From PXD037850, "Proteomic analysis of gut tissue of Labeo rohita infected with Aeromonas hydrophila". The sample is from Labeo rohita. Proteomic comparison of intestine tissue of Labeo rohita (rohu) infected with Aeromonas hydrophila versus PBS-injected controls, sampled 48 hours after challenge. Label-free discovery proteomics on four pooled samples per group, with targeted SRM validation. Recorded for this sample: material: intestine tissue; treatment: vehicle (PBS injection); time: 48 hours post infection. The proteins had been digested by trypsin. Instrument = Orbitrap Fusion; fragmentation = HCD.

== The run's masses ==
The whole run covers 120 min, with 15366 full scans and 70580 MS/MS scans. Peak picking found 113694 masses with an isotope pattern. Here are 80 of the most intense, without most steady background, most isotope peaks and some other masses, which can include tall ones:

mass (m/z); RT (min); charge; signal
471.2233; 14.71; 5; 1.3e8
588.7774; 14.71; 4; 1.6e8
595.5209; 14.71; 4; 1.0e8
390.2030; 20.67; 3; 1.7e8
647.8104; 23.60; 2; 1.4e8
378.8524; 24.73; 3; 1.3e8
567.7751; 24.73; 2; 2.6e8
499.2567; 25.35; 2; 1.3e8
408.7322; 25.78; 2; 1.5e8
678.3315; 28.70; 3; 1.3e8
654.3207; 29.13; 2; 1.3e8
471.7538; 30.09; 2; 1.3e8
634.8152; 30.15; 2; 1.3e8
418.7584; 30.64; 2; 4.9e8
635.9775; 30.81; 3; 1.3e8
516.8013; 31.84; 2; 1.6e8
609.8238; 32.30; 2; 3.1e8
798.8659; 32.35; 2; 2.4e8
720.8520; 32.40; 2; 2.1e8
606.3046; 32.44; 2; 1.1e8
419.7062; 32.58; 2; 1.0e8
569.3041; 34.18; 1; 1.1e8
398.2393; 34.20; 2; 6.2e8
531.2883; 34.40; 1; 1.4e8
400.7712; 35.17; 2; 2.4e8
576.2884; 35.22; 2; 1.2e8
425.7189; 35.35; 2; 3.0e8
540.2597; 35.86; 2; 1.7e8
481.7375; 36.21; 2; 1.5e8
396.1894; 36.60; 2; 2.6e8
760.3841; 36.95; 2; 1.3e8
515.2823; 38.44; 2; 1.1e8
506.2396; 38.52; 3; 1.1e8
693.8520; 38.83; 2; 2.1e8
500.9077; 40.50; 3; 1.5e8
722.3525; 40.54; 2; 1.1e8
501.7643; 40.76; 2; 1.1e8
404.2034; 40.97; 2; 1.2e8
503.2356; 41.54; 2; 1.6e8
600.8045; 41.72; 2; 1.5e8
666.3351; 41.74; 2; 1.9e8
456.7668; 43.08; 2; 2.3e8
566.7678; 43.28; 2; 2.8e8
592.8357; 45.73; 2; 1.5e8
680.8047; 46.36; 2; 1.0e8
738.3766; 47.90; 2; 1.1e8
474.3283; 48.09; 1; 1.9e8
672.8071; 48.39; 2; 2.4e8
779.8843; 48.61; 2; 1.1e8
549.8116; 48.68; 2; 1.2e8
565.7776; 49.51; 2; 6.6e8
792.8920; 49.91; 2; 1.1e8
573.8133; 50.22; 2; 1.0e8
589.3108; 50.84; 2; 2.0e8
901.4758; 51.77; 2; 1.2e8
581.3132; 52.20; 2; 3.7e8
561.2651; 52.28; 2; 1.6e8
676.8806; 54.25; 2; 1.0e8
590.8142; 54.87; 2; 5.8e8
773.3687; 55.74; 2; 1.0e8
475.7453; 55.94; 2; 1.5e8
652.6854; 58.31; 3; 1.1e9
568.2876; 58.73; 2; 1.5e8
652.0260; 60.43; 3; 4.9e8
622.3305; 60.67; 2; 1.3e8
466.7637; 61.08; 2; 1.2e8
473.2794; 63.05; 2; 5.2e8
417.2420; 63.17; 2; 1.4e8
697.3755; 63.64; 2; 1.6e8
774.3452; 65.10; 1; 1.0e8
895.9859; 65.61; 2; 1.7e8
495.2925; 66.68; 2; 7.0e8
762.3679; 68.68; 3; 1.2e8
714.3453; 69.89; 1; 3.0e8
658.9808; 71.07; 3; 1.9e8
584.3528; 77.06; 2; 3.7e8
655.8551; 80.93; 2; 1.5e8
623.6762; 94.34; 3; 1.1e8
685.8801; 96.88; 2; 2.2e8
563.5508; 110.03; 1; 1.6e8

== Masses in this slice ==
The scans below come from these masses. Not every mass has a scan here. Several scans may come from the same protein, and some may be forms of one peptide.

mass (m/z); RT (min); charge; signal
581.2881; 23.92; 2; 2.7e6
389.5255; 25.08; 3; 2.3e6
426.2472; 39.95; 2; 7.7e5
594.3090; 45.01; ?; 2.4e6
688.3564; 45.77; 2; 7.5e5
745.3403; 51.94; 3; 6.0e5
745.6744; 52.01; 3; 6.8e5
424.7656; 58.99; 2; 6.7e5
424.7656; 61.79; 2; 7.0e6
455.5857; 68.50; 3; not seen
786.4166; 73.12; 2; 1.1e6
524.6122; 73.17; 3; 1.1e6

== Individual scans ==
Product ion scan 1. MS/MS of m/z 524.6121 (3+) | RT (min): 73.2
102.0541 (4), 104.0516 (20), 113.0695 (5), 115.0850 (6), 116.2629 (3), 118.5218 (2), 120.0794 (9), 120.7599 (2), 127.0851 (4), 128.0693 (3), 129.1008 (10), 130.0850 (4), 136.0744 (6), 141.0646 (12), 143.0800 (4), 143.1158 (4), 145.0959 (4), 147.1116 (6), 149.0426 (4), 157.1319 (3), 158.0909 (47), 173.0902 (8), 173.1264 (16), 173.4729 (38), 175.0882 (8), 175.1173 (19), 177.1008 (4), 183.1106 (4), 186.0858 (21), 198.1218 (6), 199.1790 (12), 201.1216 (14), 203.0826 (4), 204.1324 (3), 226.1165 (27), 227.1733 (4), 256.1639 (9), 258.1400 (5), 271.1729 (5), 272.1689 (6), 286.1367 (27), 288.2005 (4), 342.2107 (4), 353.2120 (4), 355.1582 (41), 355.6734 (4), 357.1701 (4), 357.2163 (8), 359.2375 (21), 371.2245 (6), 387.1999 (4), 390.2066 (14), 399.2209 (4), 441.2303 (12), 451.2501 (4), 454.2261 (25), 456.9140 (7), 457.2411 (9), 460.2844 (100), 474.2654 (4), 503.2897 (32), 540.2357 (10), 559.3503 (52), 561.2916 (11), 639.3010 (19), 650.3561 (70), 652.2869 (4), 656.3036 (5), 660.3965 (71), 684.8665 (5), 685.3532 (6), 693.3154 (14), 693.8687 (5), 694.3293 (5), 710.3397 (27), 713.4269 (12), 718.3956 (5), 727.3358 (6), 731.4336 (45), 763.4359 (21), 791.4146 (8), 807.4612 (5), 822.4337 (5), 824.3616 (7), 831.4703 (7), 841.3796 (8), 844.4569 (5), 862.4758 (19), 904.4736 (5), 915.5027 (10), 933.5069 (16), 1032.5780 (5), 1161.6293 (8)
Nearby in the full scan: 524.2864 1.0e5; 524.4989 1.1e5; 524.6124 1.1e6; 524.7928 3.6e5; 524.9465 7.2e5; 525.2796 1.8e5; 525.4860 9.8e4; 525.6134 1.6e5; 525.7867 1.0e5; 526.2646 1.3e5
Peak assignments: 102.05 imm E; 104.05 imm M; 145.10 int AT-CO; 158.09 a2; 173.09 int AT; 173.13 int TV-CO; 175.09 int AM-CO; 175.12 y1; 183.11 int TV-H2O; 186.09 b2; 198.12 int PQ-CO; 201.12 int TV; 203.08 int AM; 226.12 int PQ; 271.17 y2-NH3; 288.20 y2; 342.21 y3-NH3; 355.16 int PQE; 357.22 y7-H2O 2+; 359.24 y3; 454.23 int PQEV; 460.28 y4; 540.24 b5; 559.35 y5; 639.30 b6; 656.30 int PQEVAM; 660.40 y6; 684.87 y13-H2O 2+; 685.35 y13-NH3 2+; 693.32 b7-NH3; 693.87 y13 2+; 710.34 b7; 713.43 y7-H2O; 731.43 y7; 841.38 b8; 844.46 y8-H2O; 862.48 y8; 915.50 y9-H2O; 933.51 y9; 1032.58 y10; 1161.63 y11
Interpretation: NAPQEVAMATVTALR
ID confidence: 0.99
Source protein: Fructose-bisphosphate aldolase (ROHU_027757, A0A498M5I6)
Probably co-isolated: GDLLFLTNR (2+, m/z 524.79): 286.14 b3; 390.21 y3; 399.22 b4; 503.29 y4; 650.36 y5; 763.44 y6

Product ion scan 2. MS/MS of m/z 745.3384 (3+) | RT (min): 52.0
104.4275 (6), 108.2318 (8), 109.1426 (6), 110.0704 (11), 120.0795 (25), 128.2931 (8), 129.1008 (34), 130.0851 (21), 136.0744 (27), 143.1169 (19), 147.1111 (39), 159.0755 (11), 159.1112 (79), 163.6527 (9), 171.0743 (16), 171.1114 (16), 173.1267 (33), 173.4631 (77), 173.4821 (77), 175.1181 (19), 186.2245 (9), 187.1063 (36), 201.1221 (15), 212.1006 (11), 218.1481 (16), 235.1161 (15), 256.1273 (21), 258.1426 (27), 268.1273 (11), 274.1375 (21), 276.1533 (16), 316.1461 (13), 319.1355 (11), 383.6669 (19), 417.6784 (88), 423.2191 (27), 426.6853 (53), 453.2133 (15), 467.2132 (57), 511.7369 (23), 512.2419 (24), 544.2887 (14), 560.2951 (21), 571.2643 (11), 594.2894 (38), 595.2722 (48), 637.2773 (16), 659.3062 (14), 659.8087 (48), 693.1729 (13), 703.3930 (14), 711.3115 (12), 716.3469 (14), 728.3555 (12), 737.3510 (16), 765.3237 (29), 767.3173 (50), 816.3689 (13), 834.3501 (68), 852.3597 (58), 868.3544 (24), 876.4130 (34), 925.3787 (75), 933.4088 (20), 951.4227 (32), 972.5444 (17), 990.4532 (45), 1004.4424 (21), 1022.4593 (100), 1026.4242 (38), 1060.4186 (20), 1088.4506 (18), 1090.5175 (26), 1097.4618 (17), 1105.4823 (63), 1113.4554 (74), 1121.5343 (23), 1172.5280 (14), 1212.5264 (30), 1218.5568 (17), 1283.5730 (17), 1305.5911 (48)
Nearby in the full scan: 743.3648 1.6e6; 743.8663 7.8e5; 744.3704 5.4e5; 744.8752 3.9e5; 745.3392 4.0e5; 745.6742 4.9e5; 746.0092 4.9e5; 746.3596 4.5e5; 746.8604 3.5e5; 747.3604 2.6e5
Peak assignments: 110.07 imm H; 120.08 imm F; 129.10 y1-H2O; 130.09 y1-NH3; 143.12 int VA-CO; 147.11 y1; 159.08 int TG; 159.11 int SV-CO; 171.11 int VA; 187.11 int SV; 235.12 b2; 258.14 y2-H2O; 276.15 y2; 319.14 b5 2+; 417.68 b7-H2O 2+; 423.22 y3; 426.69 b7 2+; 467.21 b8-H2O 2+; 511.74 b9 2+; 512.24 b9 2+ 13C; 595.27 y5; 637.28 b5; 765.32 b6; 767.32 y7; 834.35 b7-H2O; 852.36 b7; 868.35 y8; 925.38 y9; 933.41 b8-H2O; 951.42 b8; 1004.44 b9-H2O; 1022.46 b9; 1026.42 y10; 1113.46 y11; 1121.53 b10; 1212.53 y12; 1283.57 y13
Interpretation: HPEC(+57.02)LQSVAVSTGTGDGDFEK
ID confidence: 0.99
Source protein: GMP reductase (GMPR, A0A498MKE8)

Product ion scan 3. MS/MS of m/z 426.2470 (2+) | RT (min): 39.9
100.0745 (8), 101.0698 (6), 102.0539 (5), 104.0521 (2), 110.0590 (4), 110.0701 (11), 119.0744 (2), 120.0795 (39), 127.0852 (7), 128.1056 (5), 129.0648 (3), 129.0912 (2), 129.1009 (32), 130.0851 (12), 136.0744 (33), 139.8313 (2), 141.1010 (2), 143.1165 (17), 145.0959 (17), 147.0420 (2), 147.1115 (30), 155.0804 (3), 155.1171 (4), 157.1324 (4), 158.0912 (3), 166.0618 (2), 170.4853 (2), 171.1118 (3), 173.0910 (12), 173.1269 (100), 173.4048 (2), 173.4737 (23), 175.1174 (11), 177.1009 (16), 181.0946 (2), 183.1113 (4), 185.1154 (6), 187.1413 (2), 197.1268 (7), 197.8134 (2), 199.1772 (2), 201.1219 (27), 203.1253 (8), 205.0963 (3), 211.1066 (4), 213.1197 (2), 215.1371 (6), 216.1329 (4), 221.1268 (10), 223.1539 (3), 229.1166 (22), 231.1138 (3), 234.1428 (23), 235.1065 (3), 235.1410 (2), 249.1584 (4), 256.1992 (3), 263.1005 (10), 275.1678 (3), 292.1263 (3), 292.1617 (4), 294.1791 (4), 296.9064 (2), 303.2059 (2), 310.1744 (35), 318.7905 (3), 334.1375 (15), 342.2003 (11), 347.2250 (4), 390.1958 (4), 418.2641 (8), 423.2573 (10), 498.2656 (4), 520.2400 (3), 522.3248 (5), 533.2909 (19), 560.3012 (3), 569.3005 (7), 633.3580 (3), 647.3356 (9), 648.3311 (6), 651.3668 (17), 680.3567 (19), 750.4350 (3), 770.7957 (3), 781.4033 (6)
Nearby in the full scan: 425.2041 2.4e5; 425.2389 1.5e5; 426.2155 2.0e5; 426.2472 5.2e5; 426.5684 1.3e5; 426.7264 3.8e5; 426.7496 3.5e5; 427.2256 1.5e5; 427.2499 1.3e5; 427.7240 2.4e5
Peak assignments: 102.05 imm E; 129.10 y1-H2O; 130.09 y1-NH3; 136.07 imm Y; 147.11 y1; 173.13 a2; 183.11 b2-H2O; 201.12 b2; 292.16 y2-H2O; 310.17 y2; 342.20 int EVI; 423.26 y3; 522.32 y4; 633.36 y5-H2O; 651.37 y5; 750.44 y6
Interpretation: TVEVIYK
ID confidence: 0.99
Source protein: GMP reductase (GMPR, A0A498MKE8)
Probably co-isolated: ATFDAISK (2+, m/z 426.73): 173.09 b2; 234.14 y2; 347.23 y3; 418.26 y4; 533.29 y5; 680.36 y6; 781.40 y7

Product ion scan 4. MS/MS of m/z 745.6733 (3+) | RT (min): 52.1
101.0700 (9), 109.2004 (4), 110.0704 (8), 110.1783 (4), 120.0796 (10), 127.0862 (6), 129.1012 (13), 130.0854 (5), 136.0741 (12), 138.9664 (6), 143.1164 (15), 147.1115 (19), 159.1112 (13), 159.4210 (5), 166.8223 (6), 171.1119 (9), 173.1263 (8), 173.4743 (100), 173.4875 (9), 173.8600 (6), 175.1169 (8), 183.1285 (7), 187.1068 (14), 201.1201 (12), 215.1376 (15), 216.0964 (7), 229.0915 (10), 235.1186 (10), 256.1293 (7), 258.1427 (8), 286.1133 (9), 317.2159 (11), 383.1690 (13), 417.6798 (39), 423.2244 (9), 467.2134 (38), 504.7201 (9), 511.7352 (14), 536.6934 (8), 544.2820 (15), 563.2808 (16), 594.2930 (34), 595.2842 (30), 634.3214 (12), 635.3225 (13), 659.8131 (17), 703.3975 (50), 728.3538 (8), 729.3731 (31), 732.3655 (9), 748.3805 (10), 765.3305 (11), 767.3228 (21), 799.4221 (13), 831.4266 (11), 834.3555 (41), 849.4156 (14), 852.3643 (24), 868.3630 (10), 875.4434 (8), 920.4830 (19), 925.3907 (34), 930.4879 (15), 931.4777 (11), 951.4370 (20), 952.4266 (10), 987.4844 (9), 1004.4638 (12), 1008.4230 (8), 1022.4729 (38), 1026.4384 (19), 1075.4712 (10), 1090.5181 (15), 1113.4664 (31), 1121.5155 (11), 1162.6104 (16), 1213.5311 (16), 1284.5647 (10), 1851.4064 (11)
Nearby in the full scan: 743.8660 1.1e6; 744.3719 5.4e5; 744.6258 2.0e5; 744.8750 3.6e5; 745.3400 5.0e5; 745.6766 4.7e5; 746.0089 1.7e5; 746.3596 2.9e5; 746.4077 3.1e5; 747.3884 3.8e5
Peak assignments: 101.07 imm Q; 110.07 imm H; 120.08 imm F; 129.10 y1-H2O; 130.09 y1-NH3; 147.11 y1; 216.10 int GTG; 235.12 b2; 258.14 y2-H2O; 383.17 b6 2+; 417.68 b7-H2O 2+; 423.22 y3; 467.21 b8-H2O 2+; 504.72 y10-H2O 2+; 511.74 b9 2+; 765.33 b6; 767.32 y7; 834.36 b7-H2O; 852.36 b7; 868.36 y8; 925.39 y9; 951.44 b8; 1004.46 b9-H2O; 1008.42 y10-H2O; 1022.47 b9; 1026.44 y10; 1113.47 y11
Interpretation: HPEC(+57.02)LQSVAVSTGTGDGDFEK with an M+1 precursor
ID confidence: 0.99
Source protein: GMP reductase (GMPR, A0A498MKE8)

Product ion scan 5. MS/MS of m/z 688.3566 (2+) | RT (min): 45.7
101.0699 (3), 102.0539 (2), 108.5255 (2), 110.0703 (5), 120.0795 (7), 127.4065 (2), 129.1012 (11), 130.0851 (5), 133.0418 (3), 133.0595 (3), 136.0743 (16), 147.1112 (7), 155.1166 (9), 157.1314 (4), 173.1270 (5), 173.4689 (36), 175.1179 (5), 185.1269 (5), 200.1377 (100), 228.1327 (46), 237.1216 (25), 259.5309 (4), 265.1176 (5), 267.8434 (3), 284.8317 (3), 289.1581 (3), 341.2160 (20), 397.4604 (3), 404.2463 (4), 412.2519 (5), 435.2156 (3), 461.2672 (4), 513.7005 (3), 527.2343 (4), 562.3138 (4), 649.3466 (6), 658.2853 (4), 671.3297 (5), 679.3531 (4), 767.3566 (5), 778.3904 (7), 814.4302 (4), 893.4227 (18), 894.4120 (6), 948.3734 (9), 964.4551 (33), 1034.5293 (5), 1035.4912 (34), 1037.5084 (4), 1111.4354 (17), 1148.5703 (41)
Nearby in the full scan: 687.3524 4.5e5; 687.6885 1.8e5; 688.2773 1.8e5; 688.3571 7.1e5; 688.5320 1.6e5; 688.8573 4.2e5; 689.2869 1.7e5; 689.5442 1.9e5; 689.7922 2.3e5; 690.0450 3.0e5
Peak assignments: 102.05 imm E; 129.10 y1-H2O; 130.09 y1-NH3; 147.11 y1; 157.13 int LA-CO; 185.13 int LA; 200.14 a2; 228.13 b2; 341.22 b3; 404.25 y4; 412.25 b4; 461.27 y5; 562.31 y6; 649.35 y7; 679.35 parent-H2O 2+; 778.39 y8; 893.42 y9; 964.46 y10; 1035.49 y11; 1148.57 y12
Interpretation: (+57.02)-GILAADESTGSVAK
ID confidence: 0.65
Alternative assignments: something unlisted, 0.35
Source protein: Fructose-bisphosphate aldolase (ROHU_027757, A0A498M5I6), if the peptide is right

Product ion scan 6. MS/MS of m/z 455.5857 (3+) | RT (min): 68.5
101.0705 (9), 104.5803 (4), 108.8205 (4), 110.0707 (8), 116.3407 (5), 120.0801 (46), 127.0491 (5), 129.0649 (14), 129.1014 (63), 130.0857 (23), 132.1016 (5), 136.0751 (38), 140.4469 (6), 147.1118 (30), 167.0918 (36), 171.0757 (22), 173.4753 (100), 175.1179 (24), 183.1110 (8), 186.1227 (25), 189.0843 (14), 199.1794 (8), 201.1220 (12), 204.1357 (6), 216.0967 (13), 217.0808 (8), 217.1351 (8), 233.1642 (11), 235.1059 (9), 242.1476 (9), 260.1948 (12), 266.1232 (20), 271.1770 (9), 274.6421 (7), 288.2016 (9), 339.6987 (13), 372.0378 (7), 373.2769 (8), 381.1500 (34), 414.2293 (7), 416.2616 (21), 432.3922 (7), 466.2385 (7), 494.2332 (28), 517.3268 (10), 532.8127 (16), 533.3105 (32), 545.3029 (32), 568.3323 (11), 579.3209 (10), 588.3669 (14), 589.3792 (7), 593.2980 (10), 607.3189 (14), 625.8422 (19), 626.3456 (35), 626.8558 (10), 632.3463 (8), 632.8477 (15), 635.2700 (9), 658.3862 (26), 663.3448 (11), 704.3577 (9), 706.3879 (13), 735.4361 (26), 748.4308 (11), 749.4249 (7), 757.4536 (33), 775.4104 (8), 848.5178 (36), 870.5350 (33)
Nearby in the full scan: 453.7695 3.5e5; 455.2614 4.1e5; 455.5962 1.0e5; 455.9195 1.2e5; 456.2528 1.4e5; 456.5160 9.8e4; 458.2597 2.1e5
Peak assignments: 101.07 imm Q; 120.08 imm F; 129.10 y1-H2O; 130.09 y1-NH3; 147.11 y1; 189.08 a2; 217.08 b2; 260.19 y2; 373.28 y3; 588.37 y5; 632.35 y11 2+; 735.44 y6; 848.52 y7
Interpretation: TDDGKLFSQLLK
ID confidence: 0.50
Alternative assignments: TDDGKLFSQLIK, 0.50
The I/L forms fit the peaks equally well.
Source protein: Fructose-bisphosphate aldolase (ROHU_027757, A0A498M5I6)

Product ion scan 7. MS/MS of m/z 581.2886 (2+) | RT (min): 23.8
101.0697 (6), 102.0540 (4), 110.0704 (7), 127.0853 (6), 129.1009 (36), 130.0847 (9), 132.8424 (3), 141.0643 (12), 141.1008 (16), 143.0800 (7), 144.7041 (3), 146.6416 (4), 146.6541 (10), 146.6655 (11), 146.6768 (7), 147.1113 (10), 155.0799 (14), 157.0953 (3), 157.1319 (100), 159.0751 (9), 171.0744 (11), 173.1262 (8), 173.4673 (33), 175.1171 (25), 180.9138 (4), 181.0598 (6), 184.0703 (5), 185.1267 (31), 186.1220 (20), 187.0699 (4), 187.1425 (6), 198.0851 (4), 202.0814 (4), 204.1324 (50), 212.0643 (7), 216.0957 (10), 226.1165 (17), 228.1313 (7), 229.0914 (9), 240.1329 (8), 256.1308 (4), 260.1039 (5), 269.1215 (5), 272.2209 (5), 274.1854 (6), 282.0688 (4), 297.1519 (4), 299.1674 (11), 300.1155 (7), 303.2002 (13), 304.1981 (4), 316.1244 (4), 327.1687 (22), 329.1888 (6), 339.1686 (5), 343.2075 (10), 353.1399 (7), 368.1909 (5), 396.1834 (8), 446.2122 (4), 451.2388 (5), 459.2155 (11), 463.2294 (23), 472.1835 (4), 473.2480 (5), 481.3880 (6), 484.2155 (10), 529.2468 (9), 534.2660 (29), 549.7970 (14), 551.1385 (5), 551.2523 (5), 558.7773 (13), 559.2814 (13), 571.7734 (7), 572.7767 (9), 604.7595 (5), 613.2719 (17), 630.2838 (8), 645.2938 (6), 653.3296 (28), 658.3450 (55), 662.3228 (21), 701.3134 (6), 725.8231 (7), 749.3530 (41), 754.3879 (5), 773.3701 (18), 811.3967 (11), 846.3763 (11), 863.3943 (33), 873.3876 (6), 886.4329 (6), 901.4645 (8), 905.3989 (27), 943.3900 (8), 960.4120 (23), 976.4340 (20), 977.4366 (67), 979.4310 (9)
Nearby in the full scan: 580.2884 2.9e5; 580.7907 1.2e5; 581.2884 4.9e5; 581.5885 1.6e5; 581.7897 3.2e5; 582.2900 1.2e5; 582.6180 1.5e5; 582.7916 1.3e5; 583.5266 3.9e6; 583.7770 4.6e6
Peak assignments: 101.07 imm Q; 129.10 y1-H2O; 130.08 y1-NH3; 147.11 y1; 157.13 a2; 185.13 b2; 186.12 y2-H2O; 204.13 y2; 299.17 b3; 303.20 y3; 316.12 int NNS; 396.18 b4-NH3; 463.23 y4; 534.27 y5; 645.29 y6-NH3; 662.32 y6; 749.35 y7; 846.38 y8-NH3; 863.39 y8; 960.41 y9-NH3; 977.44 y9
Interpretation: ALNNSQAC(+57.02)VGK
ID confidence: 0.99
Source protein: Fructose-bisphosphate aldolase (ROHU_027757, A0A498M5I6)

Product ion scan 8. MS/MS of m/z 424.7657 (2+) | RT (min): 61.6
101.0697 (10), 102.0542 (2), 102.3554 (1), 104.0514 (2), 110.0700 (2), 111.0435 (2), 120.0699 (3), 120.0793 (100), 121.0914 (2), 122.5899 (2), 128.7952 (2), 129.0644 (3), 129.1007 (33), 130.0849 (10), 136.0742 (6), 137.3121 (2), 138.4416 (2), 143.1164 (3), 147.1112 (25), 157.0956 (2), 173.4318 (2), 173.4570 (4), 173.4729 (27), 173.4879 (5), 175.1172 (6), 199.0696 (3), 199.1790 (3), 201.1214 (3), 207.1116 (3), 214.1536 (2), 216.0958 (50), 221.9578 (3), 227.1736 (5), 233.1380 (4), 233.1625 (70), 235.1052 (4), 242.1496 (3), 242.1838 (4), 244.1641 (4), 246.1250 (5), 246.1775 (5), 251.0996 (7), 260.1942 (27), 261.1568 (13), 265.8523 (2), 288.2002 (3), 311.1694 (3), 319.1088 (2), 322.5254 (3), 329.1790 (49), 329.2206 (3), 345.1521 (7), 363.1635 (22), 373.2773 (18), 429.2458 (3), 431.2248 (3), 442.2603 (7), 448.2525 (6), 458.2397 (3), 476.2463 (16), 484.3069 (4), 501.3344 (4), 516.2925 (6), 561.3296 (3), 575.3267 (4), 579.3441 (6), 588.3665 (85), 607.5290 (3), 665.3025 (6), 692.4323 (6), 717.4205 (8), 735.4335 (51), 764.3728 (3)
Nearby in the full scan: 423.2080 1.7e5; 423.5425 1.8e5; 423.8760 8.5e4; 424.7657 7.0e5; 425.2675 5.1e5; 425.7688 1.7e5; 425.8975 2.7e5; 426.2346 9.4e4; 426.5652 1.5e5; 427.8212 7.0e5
Peak assignments: 101.07 imm Q; 120.08 imm F; 129.10 y1-H2O; 130.08 y1-NH3; 147.11 y1; 199.18 int LL-CO; 207.11 int FS-CO; 214.15 int QL-CO; 216.10 int SQ; 227.17 int LL; 233.16 a2; 235.11 int FS; 242.15 int QL; 242.18 y2-H2O; 260.19 y2; 261.16 b2; 311.17 int SQL-H2O; 329.18 int SQL; 345.15 int FSQ-H2O; 363.16 int FSQ; 373.28 y3; 442.26 int SQLL; 448.25 a4; 458.24 b4-H2O; 476.25 b4; 484.31 y4-NH3; 501.33 y4; 588.37 y5; 717.42 y6-H2O; 735.43 y6
Interpretation: LFSQLLK
ID confidence: 0.50
Alternative assignments: LFSQLIK, 0.50
The I/L forms fit the peaks equally well.
Source protein: Fructose-bisphosphate aldolase (ROHU_027757, A0A498M5I6)

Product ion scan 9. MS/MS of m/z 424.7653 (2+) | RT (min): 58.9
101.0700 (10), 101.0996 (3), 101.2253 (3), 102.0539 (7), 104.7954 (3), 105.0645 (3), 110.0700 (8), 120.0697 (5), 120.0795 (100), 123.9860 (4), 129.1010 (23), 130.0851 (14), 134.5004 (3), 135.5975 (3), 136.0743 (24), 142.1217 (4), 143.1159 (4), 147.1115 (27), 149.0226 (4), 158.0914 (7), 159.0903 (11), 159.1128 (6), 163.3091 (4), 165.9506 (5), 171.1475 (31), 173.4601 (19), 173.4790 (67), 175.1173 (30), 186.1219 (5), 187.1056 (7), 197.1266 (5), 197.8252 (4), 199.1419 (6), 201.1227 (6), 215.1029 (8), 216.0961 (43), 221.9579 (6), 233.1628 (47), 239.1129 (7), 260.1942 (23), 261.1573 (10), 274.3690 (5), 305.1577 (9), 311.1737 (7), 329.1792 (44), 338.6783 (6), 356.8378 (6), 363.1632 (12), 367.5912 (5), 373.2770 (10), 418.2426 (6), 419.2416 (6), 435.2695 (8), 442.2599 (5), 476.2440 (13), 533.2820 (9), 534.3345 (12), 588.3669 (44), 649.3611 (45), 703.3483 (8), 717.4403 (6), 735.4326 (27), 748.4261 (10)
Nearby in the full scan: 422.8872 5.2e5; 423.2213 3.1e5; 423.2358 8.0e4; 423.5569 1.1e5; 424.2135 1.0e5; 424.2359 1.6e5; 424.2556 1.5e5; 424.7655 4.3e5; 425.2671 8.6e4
Peak assignments: 101.07 imm Q; 120.08 imm F; 129.10 y1-H2O; 130.09 y1-NH3; 147.11 y1; 233.16 a2; 260.19 y2; 261.16 b2; 329.18 int SQL; 363.16 int FSQ; 373.28 y3; 442.26 int SQLL; 476.24 b4; 588.37 y5; 735.43 y6
Interpretation: LFSQLLK
ID confidence: 0.45
Alternative assignments: LFSQLIK, 0.45
The I/L forms fit the peaks equally well.
Source protein: Fructose-bisphosphate aldolase (ROHU_027757, A0A498M5I6)

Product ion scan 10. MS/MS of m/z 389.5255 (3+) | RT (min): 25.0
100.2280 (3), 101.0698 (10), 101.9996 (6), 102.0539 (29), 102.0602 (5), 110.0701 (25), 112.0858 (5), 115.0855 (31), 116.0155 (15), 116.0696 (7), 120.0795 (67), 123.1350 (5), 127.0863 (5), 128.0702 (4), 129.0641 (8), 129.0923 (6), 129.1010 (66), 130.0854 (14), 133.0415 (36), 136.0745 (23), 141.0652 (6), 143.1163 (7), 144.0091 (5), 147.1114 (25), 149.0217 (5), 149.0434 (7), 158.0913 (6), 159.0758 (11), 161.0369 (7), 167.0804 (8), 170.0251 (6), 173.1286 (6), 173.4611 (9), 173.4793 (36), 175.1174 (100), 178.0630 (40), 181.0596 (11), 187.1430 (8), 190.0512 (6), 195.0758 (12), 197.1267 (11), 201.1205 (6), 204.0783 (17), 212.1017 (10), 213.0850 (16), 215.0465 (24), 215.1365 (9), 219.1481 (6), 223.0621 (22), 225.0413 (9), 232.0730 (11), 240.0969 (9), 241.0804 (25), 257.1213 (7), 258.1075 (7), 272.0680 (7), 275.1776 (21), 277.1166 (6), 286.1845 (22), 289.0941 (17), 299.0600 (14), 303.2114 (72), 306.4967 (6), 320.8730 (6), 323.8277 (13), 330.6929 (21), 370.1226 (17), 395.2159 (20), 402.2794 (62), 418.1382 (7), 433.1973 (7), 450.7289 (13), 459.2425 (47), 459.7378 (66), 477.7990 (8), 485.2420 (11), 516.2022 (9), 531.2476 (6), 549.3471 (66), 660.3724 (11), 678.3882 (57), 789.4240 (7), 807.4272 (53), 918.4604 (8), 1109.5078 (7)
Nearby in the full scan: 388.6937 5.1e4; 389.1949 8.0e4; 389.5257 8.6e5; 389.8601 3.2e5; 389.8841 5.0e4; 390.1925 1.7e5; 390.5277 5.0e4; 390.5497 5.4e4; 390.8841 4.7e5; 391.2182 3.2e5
Peak assignments: 101.07 imm Q; 102.05 imm E; 112.09 imm R-NH3; 120.08 imm F; 133.04 imm C(cam); 158.09 y1-NH3; 175.12 y1; 204.08 a2; 232.07 b2; 240.10 int QE-H2O; 258.11 int QE; 275.18 y4 2+; 277.12 int EF; 286.18 y2-NH3; 289.09 int C(+57.02)Q; 303.21 y2; 330.69 y5-H2O 2+; 395.22 y6-H2O 2+; 402.28 y3; 418.14 int C(+57.02)QE; 459.24 y7-H2O 2+; 459.74 y7-NH3 2+; 549.35 y4; 660.37 y5-H2O; 678.39 y5; 789.42 y6-H2O; 807.43 y6; 918.46 y7-NH3
Interpretation: AC(+57.02)QEEFVKR
ID confidence: 0.99
Source protein: Fructose-bisphosphate aldolase (ROHU_027757, A0A498M5I6)

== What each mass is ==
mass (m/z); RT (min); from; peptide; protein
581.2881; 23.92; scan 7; ALNNSQAC(+57.02)VGK; Fructose-bisphosphate aldolase (A0A498M5I6)
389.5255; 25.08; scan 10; AC(+57.02)QEEFVKR; Fructose-bisphosphate aldolase (A0A498M5I6)
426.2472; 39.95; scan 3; TVEVIYK; GMPR
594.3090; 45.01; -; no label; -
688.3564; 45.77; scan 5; (+57.02)-GILAADESTGSVAK (uncertain); Fructose-bisphosphate aldolase (A0A498M5I6), if the peptide is right
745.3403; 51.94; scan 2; HPEC(+57.02)LQSVAVSTGTGDGDFEK; GMPR
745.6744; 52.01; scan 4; HPEC(+57.02)LQSVAVSTGTGDGDFEK with an M+1 precursor; GMPR
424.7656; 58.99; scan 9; LFSQLLK (I or L uncertain); Fructose-bisphosphate aldolase (A0A498M5I6)
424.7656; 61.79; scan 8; LFSQLLK (I or L uncertain); Fructose-bisphosphate aldolase (A0A498M5I6)
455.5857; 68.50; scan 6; TDDGKLFSQLLK (I or L uncertain); Fructose-bisphosphate aldolase (A0A498M5I6)
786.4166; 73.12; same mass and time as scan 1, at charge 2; NAPQEVAMATVTALR; Fructose-bisphosphate aldolase (A0A498M5I6)
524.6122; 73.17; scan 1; NAPQEVAMATVTALR; Fructose-bisphosphate aldolase (A0A498M5I6)

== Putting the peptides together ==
- Scans 1, 6, 7, 8, 9 and 10: 5 peptides of Fructose-bisphosphate aldolase (ROHU_027757, A0A498M5I6). These scans cover residues 141-152, 297-311 and 376-395 of its 417 residues. Scan 5 may belong here too.
- Scans 2, 3 and 4: 2 peptides of GMP reductase (GMPR, A0A498MKE8). These scans cover residues 92-112 and 292-298 of its 718 residues.